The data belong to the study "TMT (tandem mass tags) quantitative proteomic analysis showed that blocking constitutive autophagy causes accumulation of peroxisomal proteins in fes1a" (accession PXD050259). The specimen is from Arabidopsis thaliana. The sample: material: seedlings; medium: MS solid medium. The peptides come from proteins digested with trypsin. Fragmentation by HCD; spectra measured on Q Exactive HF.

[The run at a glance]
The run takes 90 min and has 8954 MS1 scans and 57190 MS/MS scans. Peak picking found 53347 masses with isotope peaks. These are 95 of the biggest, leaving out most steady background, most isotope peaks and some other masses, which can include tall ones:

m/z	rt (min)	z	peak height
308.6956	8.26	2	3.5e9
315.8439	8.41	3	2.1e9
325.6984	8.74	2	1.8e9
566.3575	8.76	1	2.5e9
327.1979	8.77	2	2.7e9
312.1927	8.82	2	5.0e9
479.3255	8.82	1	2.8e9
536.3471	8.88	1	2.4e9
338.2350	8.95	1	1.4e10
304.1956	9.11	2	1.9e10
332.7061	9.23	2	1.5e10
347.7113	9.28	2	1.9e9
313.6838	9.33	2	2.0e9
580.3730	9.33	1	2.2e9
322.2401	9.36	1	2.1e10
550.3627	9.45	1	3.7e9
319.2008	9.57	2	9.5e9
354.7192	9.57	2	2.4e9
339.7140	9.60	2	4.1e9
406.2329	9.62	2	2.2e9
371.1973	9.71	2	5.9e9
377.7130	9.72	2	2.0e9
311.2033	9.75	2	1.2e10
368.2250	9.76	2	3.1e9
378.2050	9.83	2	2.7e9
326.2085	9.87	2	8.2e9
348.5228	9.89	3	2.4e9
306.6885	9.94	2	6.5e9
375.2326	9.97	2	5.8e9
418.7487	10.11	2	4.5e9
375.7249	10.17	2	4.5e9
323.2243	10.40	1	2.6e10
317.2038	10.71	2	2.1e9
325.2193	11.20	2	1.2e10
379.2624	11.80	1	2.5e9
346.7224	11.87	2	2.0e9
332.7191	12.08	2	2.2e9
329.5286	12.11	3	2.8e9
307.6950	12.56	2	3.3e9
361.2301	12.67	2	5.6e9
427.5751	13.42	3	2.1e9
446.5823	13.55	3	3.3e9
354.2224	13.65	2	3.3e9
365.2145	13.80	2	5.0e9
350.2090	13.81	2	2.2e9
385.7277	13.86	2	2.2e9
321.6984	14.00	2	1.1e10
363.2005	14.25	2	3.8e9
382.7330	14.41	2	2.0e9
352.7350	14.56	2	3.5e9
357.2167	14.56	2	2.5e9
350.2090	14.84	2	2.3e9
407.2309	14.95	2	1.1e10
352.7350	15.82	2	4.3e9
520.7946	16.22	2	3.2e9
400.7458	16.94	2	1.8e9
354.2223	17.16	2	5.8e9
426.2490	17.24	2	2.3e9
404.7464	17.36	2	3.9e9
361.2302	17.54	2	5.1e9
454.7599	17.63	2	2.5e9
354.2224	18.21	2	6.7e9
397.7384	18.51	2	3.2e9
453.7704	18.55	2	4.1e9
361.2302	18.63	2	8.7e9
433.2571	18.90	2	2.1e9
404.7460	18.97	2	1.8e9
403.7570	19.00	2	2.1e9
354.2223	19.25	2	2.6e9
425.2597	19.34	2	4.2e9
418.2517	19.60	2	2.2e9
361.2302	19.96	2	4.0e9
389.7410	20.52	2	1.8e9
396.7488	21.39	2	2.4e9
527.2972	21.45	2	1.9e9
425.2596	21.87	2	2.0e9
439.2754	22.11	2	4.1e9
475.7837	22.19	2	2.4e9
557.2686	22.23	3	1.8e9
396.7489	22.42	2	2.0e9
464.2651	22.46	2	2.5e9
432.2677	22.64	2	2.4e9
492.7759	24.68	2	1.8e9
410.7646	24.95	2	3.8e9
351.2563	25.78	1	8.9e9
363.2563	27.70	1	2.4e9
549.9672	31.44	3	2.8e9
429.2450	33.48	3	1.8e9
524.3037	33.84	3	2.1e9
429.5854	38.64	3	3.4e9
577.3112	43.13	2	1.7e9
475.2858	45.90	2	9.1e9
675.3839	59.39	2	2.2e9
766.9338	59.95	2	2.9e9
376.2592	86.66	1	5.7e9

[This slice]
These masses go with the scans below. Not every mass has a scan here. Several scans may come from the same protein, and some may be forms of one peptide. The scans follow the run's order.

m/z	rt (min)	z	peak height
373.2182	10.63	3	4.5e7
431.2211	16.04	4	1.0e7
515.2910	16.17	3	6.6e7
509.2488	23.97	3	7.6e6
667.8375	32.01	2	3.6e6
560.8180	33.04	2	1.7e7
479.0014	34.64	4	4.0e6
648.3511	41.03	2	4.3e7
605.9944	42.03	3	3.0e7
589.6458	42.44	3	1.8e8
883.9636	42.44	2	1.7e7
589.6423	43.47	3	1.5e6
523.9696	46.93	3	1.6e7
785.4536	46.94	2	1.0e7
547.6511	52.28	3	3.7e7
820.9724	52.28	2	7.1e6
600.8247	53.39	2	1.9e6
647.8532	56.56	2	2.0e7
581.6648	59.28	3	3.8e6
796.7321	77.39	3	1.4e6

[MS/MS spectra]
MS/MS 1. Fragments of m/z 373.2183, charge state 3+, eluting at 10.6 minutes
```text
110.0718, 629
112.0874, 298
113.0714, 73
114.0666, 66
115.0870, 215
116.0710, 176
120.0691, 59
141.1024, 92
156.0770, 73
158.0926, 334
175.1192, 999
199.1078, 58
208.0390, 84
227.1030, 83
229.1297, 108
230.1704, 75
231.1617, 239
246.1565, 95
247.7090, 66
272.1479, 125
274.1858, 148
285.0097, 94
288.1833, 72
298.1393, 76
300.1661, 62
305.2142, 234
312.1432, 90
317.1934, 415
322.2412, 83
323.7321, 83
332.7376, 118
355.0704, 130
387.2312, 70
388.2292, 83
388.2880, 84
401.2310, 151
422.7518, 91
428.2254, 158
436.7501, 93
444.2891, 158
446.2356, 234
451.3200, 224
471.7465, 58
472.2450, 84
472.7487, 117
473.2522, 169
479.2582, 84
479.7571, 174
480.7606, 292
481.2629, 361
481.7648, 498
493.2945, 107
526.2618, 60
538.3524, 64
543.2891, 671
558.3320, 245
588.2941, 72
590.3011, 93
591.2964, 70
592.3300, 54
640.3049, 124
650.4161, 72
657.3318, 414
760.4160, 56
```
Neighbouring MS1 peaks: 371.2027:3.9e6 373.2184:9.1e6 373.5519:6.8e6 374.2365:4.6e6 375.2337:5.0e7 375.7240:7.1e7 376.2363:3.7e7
Fragment matches:
imm. R-17: 112.0874
y_1-17: 158.0926
y_1: 175.1192
int. PE-28: 199.1078
int. PE: 227.1030
y_2-17: 229.1297
b_1^2: 231.1617
y_2: 246.1565
y_5^2: 272.1479
b_2^2: 288.1833
int. PEA: 298.1393
y_3-17: 300.1661
cleaved tag: 305.2142
y_3: 317.1934
b_4^2: 401.2310
y_4-18: 428.2254
b_5^2: 436.7501
y_4: 446.2356
y_5-17: 526.2618
y_5: 543.2891
b_2-17: 558.3320
y_6-17: 640.3049
y_6: 657.3318
Proposed sequence: (+304.21)-RNPEAAR [almost certain, 99%]

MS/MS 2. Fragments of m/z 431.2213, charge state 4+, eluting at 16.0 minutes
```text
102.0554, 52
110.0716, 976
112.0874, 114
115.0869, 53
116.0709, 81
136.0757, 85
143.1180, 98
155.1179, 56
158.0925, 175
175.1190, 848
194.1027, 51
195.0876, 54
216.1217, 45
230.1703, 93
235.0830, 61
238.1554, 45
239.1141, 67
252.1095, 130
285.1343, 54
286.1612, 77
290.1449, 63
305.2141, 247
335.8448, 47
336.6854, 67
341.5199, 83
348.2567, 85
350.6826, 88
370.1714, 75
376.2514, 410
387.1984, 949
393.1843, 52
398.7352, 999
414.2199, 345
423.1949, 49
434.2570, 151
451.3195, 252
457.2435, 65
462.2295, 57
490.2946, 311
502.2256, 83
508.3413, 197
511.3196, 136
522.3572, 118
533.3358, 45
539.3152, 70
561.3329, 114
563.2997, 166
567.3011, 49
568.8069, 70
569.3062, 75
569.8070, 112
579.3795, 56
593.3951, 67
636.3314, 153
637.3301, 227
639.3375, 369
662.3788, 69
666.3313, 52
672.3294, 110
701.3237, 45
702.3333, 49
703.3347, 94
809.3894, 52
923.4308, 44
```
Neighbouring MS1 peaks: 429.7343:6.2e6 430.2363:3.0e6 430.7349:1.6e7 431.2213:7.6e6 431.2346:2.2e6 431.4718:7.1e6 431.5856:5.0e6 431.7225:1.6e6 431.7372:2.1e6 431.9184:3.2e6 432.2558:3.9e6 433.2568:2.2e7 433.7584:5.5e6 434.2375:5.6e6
Fragment matches:
imm. H: 110.0716
imm. R-17: 112.0874
y_1-17: 158.0925
y_1: 175.1190
y_3^2: 194.1027
int. HG: 195.0876
int. TH: 239.1141
int. HN: 252.1095
y_2: 290.1449
cleaved tag: 305.2141
a_1: 348.2567
y_3-17: 370.1714
b_1: 376.2514
y_3: 387.1984
int. HGLD: 423.1949
b_6^2: 457.2435
b_2: 490.2946
y_4: 502.2256
a_3: 533.3358
b_3: 561.3329
b_4: 662.3788
y_6: 672.3294
y_7: 809.3894
y_8: 923.4308
Proposed sequence: (+304.21)-ANATHNHGLDPDR [almost certain, 99%]

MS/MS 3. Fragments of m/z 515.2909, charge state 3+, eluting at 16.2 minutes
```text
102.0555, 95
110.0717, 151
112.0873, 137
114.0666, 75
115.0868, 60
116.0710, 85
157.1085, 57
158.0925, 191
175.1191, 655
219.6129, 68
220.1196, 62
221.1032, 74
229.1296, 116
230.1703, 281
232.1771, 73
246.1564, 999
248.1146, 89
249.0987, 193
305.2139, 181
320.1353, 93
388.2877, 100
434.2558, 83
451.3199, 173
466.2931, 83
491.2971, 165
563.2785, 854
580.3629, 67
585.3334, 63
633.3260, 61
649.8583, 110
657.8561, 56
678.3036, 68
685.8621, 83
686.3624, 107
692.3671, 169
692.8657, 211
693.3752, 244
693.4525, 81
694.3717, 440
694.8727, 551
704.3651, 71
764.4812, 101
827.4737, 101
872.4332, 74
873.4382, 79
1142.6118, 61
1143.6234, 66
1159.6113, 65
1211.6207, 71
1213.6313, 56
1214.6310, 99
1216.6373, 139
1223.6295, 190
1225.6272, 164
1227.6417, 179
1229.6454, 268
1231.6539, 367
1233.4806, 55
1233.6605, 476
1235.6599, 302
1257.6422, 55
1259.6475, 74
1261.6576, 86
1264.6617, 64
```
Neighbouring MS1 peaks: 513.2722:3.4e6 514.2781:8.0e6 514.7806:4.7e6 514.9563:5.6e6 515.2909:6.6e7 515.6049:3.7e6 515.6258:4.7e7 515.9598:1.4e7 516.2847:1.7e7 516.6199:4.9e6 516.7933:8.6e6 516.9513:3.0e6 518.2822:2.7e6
Fragment matches:
imm. E: 102.0555
imm. R-17: 112.0873
y_1-18: 157.1085
y_1-17: 158.0925
y_1: 175.1191
y_2-17: 229.1296
y_2: 246.1564
cleaved tag: 305.2139
b_1: 434.2558
b_3^2: 491.2971
y_5: 563.2785
b_5^2: 585.3334
b_6^2: 649.8583
y_6: 678.3036
Proposed sequence: (+304.21)-EK(+304.21)DSTEAR [almost certain, 99%]

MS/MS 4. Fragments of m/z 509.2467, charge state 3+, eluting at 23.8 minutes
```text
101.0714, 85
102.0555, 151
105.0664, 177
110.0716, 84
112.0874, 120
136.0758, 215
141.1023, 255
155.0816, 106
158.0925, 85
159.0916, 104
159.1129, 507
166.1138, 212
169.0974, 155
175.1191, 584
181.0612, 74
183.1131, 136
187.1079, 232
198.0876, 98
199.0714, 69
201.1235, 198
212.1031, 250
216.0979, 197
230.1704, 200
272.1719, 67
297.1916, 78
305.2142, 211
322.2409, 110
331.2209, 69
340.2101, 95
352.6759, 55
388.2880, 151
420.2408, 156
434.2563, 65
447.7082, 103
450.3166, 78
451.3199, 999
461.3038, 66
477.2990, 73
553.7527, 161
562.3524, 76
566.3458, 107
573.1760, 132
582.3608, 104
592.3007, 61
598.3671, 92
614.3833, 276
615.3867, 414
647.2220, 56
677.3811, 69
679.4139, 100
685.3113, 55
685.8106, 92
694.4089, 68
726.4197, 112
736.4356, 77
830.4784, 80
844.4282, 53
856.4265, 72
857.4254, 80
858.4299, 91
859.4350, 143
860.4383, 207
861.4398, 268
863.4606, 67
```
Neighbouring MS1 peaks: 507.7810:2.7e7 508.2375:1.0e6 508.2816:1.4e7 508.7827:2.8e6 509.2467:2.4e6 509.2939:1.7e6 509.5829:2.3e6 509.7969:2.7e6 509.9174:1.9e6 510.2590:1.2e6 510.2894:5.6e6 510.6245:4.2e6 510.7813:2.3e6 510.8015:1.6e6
Fragment matches:
imm. E: 102.0555
imm. R-17: 112.0874
y_1-17: 158.0925
imm. W: 159.0916
y_2^2: 166.1138
y_1: 175.1191
cleaved tag: 305.2142
y_2: 331.2209
y_6^2: 352.6759
b_1: 420.2408
y_9^2: 553.7527
Proposed sequence: (+304.21)-DWSENSGDRR [less likely, 35%]

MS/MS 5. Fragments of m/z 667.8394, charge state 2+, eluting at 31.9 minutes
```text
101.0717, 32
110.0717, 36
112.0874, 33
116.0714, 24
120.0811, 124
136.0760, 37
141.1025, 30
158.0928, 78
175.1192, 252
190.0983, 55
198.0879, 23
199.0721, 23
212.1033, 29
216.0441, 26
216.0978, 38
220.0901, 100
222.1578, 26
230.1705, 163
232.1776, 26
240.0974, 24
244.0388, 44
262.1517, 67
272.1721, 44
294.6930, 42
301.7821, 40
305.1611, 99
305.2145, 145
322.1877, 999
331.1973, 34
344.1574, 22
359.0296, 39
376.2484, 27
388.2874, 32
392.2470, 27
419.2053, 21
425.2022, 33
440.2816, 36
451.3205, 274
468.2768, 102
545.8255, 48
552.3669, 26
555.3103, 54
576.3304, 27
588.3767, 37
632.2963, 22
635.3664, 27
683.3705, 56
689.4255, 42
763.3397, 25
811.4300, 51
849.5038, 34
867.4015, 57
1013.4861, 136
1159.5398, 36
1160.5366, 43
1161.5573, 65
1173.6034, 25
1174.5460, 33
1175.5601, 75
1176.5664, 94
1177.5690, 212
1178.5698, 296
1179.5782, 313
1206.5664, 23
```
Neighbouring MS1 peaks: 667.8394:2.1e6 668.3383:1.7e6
Fragment matches:
imm. Q: 101.0717
imm. R-17: 112.0874
imm. F: 120.0811
imm. Y: 136.0760
y_1-17: 158.0928
y_1: 175.1192
int. SQ-18: 198.0879
int. SQ: 216.0978
y_2-17: 305.1611
cleaved tag: 305.2145
y_2: 322.1877
int. SQQ: 344.1574
y_3-18: 419.2053
y_7-18^2: 425.2022
a_1: 440.2816
b_1: 468.2768
b_2: 555.3103
b_3: 683.3705
y_6-17: 763.3397
b_4: 811.4300
y_7: 867.4015
b_6: 1013.4861
Proposed sequence: (+304.21)-YSQQSDFR [almost certain, 99%]

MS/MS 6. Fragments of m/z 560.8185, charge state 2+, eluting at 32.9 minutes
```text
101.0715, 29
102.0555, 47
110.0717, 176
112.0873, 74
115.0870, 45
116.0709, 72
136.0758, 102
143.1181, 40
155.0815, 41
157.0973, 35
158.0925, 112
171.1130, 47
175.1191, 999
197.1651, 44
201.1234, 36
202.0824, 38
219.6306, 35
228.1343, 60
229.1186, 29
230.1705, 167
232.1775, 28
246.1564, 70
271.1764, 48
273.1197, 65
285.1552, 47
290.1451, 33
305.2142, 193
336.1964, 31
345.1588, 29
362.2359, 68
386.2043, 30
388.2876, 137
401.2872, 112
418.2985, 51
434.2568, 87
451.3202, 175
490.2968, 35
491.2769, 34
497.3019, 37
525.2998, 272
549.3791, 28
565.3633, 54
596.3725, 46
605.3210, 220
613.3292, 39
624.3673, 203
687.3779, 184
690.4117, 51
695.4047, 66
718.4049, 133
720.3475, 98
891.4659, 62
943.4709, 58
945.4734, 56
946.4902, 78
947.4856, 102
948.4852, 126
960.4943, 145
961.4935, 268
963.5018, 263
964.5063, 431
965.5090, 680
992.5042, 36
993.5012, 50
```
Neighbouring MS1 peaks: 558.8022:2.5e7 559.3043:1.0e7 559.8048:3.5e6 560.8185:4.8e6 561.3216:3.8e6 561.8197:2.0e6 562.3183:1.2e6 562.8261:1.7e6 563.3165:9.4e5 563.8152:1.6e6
Fragment matches:
imm. E: 102.0555
imm. R-17: 112.0873
y_1-17: 158.0925
y_1: 175.1191
y_2-17: 273.1197
int. GNI: 285.1552
y_2: 290.1451
cleaved tag: 305.2142
y_3-17: 386.2043
b_1: 434.2568
b_2: 491.2769
b_3: 605.3210
y_5-17: 613.3292
y_6: 687.3779
a_4: 690.4117
b_4: 718.4049
Proposed sequence: (+304.21)-EGNIIDR [almost certain, 98%]

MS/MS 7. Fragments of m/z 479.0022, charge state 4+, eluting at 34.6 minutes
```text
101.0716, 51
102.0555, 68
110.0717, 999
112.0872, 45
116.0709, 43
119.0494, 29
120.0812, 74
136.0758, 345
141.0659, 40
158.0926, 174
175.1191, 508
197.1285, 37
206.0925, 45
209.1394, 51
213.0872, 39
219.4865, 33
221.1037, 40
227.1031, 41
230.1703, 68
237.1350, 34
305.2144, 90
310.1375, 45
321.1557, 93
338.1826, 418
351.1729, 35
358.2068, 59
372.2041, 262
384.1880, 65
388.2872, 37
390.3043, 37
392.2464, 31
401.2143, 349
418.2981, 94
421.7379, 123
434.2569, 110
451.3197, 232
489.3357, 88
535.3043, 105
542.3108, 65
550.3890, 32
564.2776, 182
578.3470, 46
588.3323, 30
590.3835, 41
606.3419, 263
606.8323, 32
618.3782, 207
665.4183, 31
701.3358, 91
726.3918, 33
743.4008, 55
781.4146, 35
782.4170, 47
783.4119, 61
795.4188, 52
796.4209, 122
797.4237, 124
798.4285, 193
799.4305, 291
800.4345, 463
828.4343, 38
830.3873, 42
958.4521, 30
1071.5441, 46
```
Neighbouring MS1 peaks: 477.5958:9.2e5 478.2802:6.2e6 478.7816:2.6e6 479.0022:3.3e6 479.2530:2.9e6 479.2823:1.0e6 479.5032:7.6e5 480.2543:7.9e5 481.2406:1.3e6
Fragment matches:
imm. Q: 101.0716
imm. E: 102.0555
imm. H: 110.0717
imm. R-17: 112.0872
imm. Y: 136.0758
y_1-17: 158.0926
y_1: 175.1191
int. HV-28: 209.1394
int. PE: 227.1031
int. HV: 237.1350
cleaved tag: 305.2144
y_5^2: 351.1729
b_4^2: 372.2041
y_3-17: 384.1880
y_3: 401.2143
b_5^2: 421.7379
b_1: 434.2569
b_2: 535.3043
b_7^2: 542.3108
y_4: 564.2776
a_3: 578.3470
b_3-18: 588.3323
b_3: 606.3419
b_8^2: 606.8323
y_5: 701.3358
b_4: 743.4008
b_11-18^2: 796.4209
y_6: 830.3873
Proposed sequence: (+304.21)-ETAHVLQEHYPER [almost certain, 99%]

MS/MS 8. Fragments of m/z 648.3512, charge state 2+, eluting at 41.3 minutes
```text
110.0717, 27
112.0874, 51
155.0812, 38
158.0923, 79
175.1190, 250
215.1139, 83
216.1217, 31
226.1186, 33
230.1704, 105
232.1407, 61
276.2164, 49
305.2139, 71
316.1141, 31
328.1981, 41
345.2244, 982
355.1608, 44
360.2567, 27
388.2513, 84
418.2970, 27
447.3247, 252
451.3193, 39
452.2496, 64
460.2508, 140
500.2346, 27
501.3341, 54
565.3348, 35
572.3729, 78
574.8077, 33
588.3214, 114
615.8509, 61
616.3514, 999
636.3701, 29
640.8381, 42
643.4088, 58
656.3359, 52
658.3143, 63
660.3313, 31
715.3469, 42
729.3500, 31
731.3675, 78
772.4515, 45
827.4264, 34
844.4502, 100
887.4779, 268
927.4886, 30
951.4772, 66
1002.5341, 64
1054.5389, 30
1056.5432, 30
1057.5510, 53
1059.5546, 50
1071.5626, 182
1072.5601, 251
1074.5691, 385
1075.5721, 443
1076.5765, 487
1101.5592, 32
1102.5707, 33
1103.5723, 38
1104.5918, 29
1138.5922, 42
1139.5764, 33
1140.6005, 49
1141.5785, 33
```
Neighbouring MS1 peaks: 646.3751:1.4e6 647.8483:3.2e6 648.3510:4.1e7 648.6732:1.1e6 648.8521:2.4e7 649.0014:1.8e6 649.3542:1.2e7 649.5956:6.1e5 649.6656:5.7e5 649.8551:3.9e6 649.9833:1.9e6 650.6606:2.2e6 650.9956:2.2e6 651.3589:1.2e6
Fragment matches:
imm. R-17: 112.0874
y_1-17: 158.0923
y_1: 175.1190
y_2-17: 215.1139
y_2: 232.1407
cleaved tag: 305.2139
int. AED: 316.1141
y_3-17: 328.1981
y_3: 345.2244
b_1: 452.2496
y_4: 460.2508
b_2-64: 501.3341
b_2: 565.3348
b_3-64: 572.3729
precursor-64^2: 616.3514
b_3: 636.3701
b_4-64: 643.4088
y_6: 660.3313
y_7: 731.3675
b_5-64: 772.4515
y_8-17: 827.4264
y_8: 844.4502
b_6-64: 887.4779
b_6: 951.4772
b_8-18: 1103.5723
Proposed sequence: (+304.21)-M(+15.99)IAAEDIGR [almost certain, 99%]

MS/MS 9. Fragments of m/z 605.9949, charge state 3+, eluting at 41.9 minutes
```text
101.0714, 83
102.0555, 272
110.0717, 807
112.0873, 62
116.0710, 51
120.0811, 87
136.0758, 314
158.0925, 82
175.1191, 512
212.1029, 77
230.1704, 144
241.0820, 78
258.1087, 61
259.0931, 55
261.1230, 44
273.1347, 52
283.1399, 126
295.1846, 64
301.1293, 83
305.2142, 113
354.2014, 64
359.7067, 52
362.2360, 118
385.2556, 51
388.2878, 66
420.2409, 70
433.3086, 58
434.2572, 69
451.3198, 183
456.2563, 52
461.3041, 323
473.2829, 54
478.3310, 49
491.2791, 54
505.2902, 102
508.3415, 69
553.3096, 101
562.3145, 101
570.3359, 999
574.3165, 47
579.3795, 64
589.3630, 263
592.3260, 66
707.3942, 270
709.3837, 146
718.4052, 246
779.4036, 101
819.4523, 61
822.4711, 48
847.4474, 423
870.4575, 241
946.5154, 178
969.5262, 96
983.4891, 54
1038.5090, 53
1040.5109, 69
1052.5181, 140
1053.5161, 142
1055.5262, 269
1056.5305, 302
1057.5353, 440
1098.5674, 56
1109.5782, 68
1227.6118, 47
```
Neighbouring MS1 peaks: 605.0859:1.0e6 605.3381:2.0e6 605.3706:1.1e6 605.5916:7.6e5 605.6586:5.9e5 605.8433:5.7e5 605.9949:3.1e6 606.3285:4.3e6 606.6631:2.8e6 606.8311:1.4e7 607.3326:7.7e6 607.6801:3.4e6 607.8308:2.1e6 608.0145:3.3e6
Fragment matches:
imm. Q: 101.0714
imm. E: 102.0555
imm. H: 110.0717
imm. R-17: 112.0873
imm. Y: 136.0758
y_1-17: 158.0925
y_1: 175.1191
int. PN: 212.1029
int. EE-18: 241.0820
int. QE: 258.1087
int. EE: 259.0931
int. YH-28: 273.1347
int. PNA: 283.1399
int. YH: 301.1293
cleaved tag: 305.2142
y_6^2: 354.2014
b_1: 362.2360
a_2: 433.3086
y_4-17: 456.2563
b_2: 461.3041
y_4: 473.2829
y_5-17: 553.3096
y_5: 570.3359
b_3: 589.3630
y_6: 707.3942
b_4: 718.4052
a_5: 819.4523
b_5: 847.4474
y_7: 870.4575
b_6: 946.5154
y_8: 969.5262
y_9: 1098.5674
b_7: 1109.5782
y_10: 1227.6118
Proposed sequence: (+304.21)-GVQEEVYHPNALR [almost certain, 99%]

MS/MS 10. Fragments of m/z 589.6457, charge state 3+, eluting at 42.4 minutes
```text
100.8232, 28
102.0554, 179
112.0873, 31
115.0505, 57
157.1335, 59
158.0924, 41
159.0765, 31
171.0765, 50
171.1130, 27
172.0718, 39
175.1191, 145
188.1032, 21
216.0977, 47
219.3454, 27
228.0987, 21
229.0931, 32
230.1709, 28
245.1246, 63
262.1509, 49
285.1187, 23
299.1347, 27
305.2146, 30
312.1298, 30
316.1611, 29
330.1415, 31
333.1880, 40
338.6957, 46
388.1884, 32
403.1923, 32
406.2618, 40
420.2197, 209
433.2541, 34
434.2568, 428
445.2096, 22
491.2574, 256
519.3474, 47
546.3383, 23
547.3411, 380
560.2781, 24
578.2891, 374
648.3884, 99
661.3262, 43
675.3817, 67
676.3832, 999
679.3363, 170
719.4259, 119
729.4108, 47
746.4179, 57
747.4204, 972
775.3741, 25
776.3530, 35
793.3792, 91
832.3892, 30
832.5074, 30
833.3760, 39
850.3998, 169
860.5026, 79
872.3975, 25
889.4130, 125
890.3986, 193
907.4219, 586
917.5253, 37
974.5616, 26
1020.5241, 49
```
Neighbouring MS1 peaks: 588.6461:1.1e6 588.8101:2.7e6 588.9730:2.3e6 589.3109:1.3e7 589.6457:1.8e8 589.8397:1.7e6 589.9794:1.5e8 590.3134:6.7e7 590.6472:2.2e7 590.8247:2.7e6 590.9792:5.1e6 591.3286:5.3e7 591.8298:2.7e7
Fragment matches:
imm. E: 102.0554
imm. R-17: 112.0873
int. GG: 115.0505
y_1-17: 158.0924
int. SA: 159.0765
int. IG: 171.1130
int. GN: 172.0718
y_1: 175.1191
int. NT-28: 188.1032
int. NT: 216.0977
int. GGN: 229.0931
y_2-17: 245.1246
y_2: 262.1509
cleaved tag: 305.2146
y_3-17: 316.1611
int. GGNT: 330.1415
y_3: 333.1880
y_8-18^2: 388.1884
y_4-17: 403.1923
a_1: 406.2618
y_4: 420.2197
b_1: 434.2568
y_10-18^2: 445.2096
y_5: 491.2574
a_2: 519.3474
b_2: 547.3411
y_6-18: 560.2781
y_6: 578.2891
a_3: 648.3884
y_7-18: 661.3262
b_3: 676.3832
y_7: 679.3363
a_4: 719.4259
b_4-18: 729.4108
b_4: 747.4204
y_8-18: 775.3741
y_8-17: 776.3530
y_8: 793.3792
y_9-18: 832.3892
a_5: 832.5074
y_9-17: 833.3760
y_9: 850.3998
b_5: 860.5026
y_10-18: 889.4130
y_10-17: 890.3986
y_10: 907.4219
b_6: 917.5253
Proposed sequence: (+304.21)-EIEAIGGNTSASASR [almost certain, 99%]

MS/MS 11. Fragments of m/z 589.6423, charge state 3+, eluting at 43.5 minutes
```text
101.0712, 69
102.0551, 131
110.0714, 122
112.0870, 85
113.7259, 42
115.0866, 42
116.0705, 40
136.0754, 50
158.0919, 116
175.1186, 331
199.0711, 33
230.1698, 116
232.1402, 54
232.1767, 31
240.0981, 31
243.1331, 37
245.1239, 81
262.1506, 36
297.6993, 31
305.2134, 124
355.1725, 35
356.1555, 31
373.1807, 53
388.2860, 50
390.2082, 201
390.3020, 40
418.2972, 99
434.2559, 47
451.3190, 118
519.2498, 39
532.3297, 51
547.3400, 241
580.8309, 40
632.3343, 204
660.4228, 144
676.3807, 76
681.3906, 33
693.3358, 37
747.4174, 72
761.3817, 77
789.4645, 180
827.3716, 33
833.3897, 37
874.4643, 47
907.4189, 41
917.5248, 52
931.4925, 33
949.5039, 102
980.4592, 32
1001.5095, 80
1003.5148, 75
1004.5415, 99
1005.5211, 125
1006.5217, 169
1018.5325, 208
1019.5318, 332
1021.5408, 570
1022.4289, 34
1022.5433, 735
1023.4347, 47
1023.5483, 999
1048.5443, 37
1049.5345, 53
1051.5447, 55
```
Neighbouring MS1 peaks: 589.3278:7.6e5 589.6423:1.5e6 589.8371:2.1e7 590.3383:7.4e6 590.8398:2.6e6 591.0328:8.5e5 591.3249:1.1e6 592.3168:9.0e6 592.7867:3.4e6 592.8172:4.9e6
Same precursor as scan 10. The peaks in common include that scan's b_1, b_2, b_3, b_4, b_6, y_1, y_2 and y_10.
Fragment matches:
imm. E: 102.0551
imm. R-17: 112.0870
y_1-17: 158.0919
y_1: 175.1186
y_2-17: 245.1239
y_2: 262.1506
cleaved tag: 305.2134
b_1: 434.2559
b_2: 547.3400
b_3: 676.3807
b_4: 747.4174
y_10: 907.4189
b_6: 917.5248
Proposed sequence: (+304.21)-EIEAIGGNTSASASR [almost certain, 99%]

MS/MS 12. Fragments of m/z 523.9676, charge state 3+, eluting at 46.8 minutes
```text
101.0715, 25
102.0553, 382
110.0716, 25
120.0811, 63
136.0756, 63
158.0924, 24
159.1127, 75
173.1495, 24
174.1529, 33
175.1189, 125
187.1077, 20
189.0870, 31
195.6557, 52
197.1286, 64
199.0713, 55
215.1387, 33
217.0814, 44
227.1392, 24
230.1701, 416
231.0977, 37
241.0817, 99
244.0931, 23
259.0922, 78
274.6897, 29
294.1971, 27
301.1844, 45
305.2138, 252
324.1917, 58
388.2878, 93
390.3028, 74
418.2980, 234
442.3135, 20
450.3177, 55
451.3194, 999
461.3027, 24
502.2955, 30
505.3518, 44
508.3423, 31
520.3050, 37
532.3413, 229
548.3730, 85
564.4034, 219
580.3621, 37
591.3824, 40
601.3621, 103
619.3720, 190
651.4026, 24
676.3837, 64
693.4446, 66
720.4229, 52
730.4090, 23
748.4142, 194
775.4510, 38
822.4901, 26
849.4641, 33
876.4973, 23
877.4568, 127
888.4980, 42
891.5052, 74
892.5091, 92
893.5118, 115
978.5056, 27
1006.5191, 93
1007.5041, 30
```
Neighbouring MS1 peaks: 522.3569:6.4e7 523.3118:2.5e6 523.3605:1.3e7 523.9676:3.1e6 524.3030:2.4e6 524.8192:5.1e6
Fragment matches:
imm. E: 102.0553
int. SE-28: 189.0870
int. SE-18: 199.0713
int. SE: 217.0814
int. EE-28: 231.0977
int. EE-18: 241.0817
int. EE: 259.0922
cleaved tag: 305.2138
a_1: 390.3028
b_1: 418.2980
y_1: 451.3194
b_2: 532.3413
y_2: 564.4034
a_3: 591.3824
b_3-18: 601.3621
b_3: 619.3720
y_3: 693.4446
a_4: 720.4229
b_4-18: 730.4090
b_4: 748.4142
y_4: 822.4901
a_5: 849.4641
b_5: 877.4568
Proposed sequence: (+304.21)-INSEEEIK(+304.21) [highly likely, 90%]

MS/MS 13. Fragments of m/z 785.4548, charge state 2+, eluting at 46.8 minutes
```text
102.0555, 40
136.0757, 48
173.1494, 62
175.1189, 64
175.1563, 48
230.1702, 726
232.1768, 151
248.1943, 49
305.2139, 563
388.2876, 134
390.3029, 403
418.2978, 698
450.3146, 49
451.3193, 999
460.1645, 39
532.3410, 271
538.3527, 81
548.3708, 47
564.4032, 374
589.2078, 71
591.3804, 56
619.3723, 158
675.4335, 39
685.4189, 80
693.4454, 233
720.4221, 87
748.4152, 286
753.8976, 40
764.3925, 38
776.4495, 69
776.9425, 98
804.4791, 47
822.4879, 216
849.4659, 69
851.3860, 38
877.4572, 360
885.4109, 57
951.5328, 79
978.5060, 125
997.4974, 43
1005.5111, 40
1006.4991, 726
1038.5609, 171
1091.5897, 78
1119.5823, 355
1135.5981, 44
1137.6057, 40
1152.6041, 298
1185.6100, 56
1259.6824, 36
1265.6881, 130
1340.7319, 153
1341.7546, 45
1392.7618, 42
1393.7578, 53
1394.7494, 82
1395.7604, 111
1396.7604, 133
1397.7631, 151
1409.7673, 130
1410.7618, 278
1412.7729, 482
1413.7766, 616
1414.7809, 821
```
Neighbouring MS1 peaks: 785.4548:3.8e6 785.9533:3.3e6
The same neutral mass as scan 12, at another charge and at about the same time. The peaks in common include that scan's b_2, b_3, b_4, b_5, y_1, y_2, y_3 and y_4.
Fragment matches:
imm. E: 102.0555
cleaved tag: 305.2139
a_1: 390.3029
b_1: 418.2978
y_1: 451.3193
int. NSEE: 460.1645
b_2: 532.3410
y_2: 564.4032
a_3: 591.3804
b_3: 619.3723
y_3-18: 675.4335
y_3: 693.4454
a_4: 720.4221
b_4: 748.4152
precursor-18^2: 776.4495
precursor-17^2: 776.9425
y_4-18: 804.4791
y_4: 822.4879
a_5: 849.4659
b_5: 877.4572
y_5: 951.5328
a_6: 978.5060
b_6: 1006.4991
y_6: 1038.5609
a_7: 1091.5897
b_7: 1119.5823
y_7: 1152.6041
Proposed sequence: (+304.21)-INSEEEIK(+304.21) [almost certain, 99%]

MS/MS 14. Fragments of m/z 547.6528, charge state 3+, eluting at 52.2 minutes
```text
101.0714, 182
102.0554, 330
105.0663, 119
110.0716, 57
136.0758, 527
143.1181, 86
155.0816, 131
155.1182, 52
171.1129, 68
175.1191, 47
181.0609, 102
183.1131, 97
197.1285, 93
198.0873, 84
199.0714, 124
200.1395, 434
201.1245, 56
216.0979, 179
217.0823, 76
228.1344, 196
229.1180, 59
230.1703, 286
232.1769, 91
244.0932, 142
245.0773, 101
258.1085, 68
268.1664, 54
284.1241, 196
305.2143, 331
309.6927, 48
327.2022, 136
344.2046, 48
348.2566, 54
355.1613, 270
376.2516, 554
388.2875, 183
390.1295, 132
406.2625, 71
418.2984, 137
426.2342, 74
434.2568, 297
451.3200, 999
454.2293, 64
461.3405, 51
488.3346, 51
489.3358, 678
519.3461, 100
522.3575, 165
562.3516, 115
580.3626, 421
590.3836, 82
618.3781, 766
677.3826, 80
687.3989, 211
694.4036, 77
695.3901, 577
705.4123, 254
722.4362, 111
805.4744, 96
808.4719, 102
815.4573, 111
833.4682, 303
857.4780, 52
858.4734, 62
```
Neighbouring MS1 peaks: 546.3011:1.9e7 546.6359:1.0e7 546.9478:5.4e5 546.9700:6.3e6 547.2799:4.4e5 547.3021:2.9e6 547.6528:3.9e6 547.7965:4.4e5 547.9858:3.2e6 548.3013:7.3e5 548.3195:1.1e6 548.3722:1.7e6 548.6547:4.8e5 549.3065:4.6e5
Fragment matches:
imm. Q: 101.0714
imm. E: 102.0554
int. SQ-18: 198.0873
int. ES-18: 199.0714
int. ID-28: 201.1245
int. SQ: 216.0979
int. ES: 217.0823
int. ID: 229.1180
int. DE: 245.0773
cleaved tag: 305.2143
a_1: 348.2566
b_1: 376.2516
y_1: 451.3200
a_2: 461.3405
b_2: 489.3358
y_2-18: 562.3516
y_2: 580.3626
a_3: 590.3836
b_3: 618.3781
y_3-18: 677.3826
b_4-18: 687.3989
y_3: 695.3901
b_4: 705.4123
a_5: 805.4744
y_4: 808.4719
b_5-18: 815.4573
b_5: 833.4682
Proposed sequence: (+304.21)-ALESQIDEK(+304.21) [almost certain, 99%]

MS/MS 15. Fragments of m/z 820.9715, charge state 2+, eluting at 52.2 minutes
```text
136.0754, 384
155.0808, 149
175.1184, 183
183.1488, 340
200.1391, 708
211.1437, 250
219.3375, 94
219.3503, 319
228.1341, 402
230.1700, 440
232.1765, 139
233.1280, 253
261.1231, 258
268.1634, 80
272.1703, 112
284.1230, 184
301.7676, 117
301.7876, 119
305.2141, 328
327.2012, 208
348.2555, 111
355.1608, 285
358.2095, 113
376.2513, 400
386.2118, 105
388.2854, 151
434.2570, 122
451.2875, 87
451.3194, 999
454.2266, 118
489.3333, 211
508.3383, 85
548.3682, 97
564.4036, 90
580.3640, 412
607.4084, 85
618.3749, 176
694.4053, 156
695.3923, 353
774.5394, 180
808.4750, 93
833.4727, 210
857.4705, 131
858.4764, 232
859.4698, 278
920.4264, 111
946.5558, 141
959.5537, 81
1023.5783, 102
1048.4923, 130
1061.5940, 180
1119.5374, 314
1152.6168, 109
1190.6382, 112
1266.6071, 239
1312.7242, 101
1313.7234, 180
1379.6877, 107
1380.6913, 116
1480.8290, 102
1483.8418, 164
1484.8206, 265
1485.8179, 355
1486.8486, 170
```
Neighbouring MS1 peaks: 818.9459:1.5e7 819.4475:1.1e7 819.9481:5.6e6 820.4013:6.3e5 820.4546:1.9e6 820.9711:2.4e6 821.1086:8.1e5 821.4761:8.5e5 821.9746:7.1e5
Same neutral mass as scan 14, in a different charge state and at about the same time. Recurring here: scan 14's b_1, b_2, b_3, b_5, y_1, y_2, y_3 and y_4.
Fragment matches:
cleaved tag: 305.2141
a_1: 348.2555
b_1: 376.2513
y_1: 451.3194
b_2: 489.3333
y_2: 580.3640
b_3: 618.3749
y_3: 695.3923
y_4: 808.4750
b_5: 833.4727
b_6: 946.5558
y_6: 1023.5783
b_7: 1061.5940
y_7: 1152.6168
b_8: 1190.6382
Proposed sequence: (+304.21)-ALESQIDEK(+304.21) [almost certain, 99%]

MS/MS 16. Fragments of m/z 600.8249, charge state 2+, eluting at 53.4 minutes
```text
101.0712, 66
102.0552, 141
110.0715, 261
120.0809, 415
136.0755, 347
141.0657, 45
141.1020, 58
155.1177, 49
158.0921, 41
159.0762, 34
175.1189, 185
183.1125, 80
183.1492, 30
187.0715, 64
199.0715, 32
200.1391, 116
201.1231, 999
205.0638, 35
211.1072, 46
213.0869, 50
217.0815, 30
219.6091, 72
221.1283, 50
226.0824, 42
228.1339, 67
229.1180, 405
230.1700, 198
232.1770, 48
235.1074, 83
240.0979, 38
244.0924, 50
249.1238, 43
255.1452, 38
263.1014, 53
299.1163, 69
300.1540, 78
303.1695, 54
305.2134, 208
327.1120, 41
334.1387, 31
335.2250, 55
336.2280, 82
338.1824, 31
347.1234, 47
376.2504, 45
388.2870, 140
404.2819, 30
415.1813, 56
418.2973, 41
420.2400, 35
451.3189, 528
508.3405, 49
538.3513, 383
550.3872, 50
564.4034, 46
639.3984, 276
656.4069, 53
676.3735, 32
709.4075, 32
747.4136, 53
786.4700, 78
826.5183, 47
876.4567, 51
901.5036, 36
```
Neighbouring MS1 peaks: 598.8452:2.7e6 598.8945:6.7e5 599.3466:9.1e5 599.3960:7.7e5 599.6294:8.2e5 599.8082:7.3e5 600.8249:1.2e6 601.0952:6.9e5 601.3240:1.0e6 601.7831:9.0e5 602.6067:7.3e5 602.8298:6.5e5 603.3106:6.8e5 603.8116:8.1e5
Fragment matches:
imm. F: 120.0809
int. AD-28: 159.0762
int. AD: 187.0715
a_2: 201.1231
b_2-18: 211.1072
int. FT-28: 221.1283
b_2: 229.1180
int. DF-28: 235.1074
int. FT: 249.1238
int. DF: 263.1014
b_3: 300.1540
cleaved tag: 305.2134
int. ADF: 334.1387
b_4: 415.1813
y_1: 451.3189
y_2: 538.3513
y_3: 639.3984
y_4: 786.4700
Proposed sequence: DIADFTSK(+304.21) [almost certain, 99%]

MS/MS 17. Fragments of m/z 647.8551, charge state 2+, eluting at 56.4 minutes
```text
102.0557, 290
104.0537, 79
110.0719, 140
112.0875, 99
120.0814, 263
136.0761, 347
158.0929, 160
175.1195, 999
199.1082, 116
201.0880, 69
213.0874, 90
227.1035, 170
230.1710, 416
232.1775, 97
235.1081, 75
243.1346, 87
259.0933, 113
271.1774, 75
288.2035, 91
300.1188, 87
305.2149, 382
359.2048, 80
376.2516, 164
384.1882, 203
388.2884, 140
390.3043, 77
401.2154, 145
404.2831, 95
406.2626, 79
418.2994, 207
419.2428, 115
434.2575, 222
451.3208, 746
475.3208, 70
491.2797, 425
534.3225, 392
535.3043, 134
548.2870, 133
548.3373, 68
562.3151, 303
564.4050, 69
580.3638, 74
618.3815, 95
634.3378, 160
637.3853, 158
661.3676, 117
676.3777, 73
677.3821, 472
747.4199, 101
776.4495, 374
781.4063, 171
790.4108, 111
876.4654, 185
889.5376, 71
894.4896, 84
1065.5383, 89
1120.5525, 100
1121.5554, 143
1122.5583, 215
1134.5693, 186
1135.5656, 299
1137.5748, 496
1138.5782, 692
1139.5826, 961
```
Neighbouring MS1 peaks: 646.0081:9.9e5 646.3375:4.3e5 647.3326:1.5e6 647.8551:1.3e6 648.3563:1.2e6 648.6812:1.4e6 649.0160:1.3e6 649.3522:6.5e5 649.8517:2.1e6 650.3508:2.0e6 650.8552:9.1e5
Fragment matches:
imm. E: 102.0557
imm. M: 104.0537
imm. R-17: 112.0875
y_1-17: 158.0929
y_1: 175.1195
y_2-17: 271.1774
y_2: 288.2035
cleaved tag: 305.2149
a_1: 390.3043
b_1: 418.2994
y_3: 419.2428
y_4: 548.2870
b_3: 618.3815
b_4: 747.4199
b_5: 876.4654
Proposed sequence: (+304.21)-IAEEEMLR [highly likely, 95%]
Probable second peptide in the scan: (+304.21)-VGSEVLEEC(+57.02)GEK(+304.21), 3+, precursor 648.68. Ions: y_1 451.3208, b_3 548.3373, y_2 580.3638, y_3 637.3853, b_4 677.3821, b_5 776.4495, b_6 889.5376

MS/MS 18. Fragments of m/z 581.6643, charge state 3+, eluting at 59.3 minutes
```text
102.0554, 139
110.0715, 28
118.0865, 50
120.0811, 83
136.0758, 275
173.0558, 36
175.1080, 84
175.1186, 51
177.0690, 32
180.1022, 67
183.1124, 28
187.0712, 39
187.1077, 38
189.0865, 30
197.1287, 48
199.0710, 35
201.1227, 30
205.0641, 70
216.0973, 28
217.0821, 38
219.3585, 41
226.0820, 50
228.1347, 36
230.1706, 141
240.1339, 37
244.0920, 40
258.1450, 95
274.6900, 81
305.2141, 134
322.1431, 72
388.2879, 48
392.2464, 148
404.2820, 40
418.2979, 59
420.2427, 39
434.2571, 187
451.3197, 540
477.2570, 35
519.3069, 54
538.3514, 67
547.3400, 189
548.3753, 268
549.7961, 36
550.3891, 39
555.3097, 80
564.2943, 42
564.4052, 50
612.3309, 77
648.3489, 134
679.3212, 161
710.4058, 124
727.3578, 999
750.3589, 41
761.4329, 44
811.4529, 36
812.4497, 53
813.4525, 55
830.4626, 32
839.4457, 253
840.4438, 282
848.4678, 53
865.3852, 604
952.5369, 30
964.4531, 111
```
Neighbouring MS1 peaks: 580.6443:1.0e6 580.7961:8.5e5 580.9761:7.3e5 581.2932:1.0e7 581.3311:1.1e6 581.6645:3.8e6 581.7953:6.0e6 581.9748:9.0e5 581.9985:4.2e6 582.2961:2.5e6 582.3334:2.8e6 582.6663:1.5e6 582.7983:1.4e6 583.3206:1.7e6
Fragment matches:
imm. E: 102.0554
imm. Y: 136.0758
y_2^2: 274.6900
cleaved tag: 305.2141
b_1: 434.2571
y_1: 451.3197
b_2: 547.3400
y_2: 548.3753
b_3: 710.4058
a_4: 811.4529
b_4: 839.4457
b_5: 952.5369
Proposed sequence: (+304.21)-EIYELNEPK(+304.21) [almost certain, 99%]

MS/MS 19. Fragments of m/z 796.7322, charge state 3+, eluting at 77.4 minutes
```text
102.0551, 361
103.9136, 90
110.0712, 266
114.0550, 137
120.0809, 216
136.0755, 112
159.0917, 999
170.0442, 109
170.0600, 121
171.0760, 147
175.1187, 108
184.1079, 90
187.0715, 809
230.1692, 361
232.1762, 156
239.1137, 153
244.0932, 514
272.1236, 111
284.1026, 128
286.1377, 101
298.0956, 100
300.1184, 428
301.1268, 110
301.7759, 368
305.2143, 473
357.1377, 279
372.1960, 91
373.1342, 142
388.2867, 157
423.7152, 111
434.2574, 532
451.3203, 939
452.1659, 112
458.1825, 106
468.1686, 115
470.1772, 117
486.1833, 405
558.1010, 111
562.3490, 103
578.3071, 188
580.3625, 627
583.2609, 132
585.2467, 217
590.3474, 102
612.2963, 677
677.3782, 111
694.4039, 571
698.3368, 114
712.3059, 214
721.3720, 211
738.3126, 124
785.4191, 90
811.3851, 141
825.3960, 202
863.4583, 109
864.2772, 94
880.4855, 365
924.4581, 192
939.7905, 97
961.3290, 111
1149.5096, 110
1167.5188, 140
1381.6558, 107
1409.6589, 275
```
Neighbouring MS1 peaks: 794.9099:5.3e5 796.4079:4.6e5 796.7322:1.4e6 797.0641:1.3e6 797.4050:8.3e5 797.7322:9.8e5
Fragment matches:
imm. E: 102.0551
imm. H: 110.0712
b_1: 114.0550
imm. W: 159.0917
b_2: 171.0760
int. GE: 187.0715
int. HT: 239.1137
int. NE: 244.0932
a_3: 272.1236
int. GEV: 286.1377
int. C(+57.02)H: 298.0956
b_3: 300.1184
cleaved tag: 305.2143
b_4: 357.1377
int. GEGE: 373.1342
y_1: 451.3203
b_5-18: 468.1686
b_5: 486.1833
y_2-18: 562.3490
y_2: 580.3625
b_6: 585.2467
y_3-17: 677.3782
y_3: 694.4039
b_7: 698.3368
y_4-17: 863.4583
y_4: 880.4855
b_11-18: 1149.5096
b_11: 1167.5188
b_13: 1409.6589
Proposed sequence: (+42.01)-AGEGEVIAC(+57.02)HTLEVWNEK(+304.21) [almost certain, 99%]

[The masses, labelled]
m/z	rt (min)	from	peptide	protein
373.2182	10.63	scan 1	(+304.21)-RNPEAAR	TIC214
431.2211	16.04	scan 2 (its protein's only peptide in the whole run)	(+304.21)-ANATHNHGLDPDR	Large ribosomal subunit protein uL22c (Q8LDU0) (rests on one peptide)
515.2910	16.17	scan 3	(+304.21)-EK(+304.21)DSTEAR	hypothetical protein (A0A7G2F590)
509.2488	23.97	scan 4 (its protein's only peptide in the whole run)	(+304.21)-DWSENSGDRR (only a guess)	RRM domain-containing protein (A0A654EBF5), if the peptide is right (rests on one peptide)
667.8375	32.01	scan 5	(+304.21)-YSQQSDFR	TIC214
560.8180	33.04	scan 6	(+304.21)-EGNIIDR	TRX5
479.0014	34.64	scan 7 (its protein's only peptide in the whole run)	(+304.21)-ETAHVLQEHYPER	AT1G22180 protein (B9DGK4) (rests on one peptide)
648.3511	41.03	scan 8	(+304.21)-M(+15.99)IAAEDIGR	MPPalpha1 (or a close relative)
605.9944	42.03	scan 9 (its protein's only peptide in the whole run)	(+304.21)-GVQEEVYHPNALR	TIP1-2 (rests on one peptide)
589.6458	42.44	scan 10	(+304.21)-EIEAIGGNTSASASR	MPPalpha1 (or a close relative)
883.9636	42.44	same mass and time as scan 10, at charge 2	(+304.21)-EIEAIGGNTSASASR	MPPalpha1 (or a close relative)
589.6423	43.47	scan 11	(+304.21)-EIEAIGGNTSASASR	MPPalpha1 (or a close relative)
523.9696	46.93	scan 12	(+304.21)-INSEEEIK(+304.21)	TIC214 (or a close relative)
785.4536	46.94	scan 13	(+304.21)-INSEEEIK(+304.21)	TIC214 (or a close relative)
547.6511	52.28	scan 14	(+304.21)-ALESQIDEK(+304.21)	hypothetical protein (A0A7G2F590)
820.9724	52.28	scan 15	(+304.21)-ALESQIDEK(+304.21)	hypothetical protein (A0A7G2F590)
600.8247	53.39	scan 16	DIADFTSK(+304.21)	MPPalpha1 (or a close relative)
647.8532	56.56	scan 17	(+304.21)-IAEEEMLR	hypothetical protein (A0A7G2F590)
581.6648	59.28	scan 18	(+304.21)-EIYELNEPK(+304.21)	TIC214
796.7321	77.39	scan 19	(+42.01)-AGEGEVIAC(+57.02)HTLEVWNEK(+304.21)	TRX5

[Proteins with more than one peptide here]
- Scans 1, 5, 12, 13 and 18: 4 peptides of Protein TIC 214 (TIC214, P56785). These scans cover residues 565-572, 673-680, 973-981 and 1498-1504 of its 1786 residues. 1 of the peptides could also come from a close relative.
- Scans 3, 14, 15 and 17: 3 peptides of hypothetical protein (AT9943_LOCUS17204, A0A7G2F590). These scans cover residues 52-60, 134-141 and 179-186 of its 437 residues.
- Scans 6 and 19: 2 peptides of Thioredoxin H5 (TRX5, Q39241). These scans cover residues 2-19 and 89-95 of its 118 residues.
- Scans 8, 10, 11 and 16: 3 peptides of Probable mitochondrial-processing peptidase subunit alpha-1, mitochondrial (MPPalpha1, Q9ZU25). These scans cover residues 142-156, 435-443 and 468-475 of its 503 residues. Each could also come from a close relative.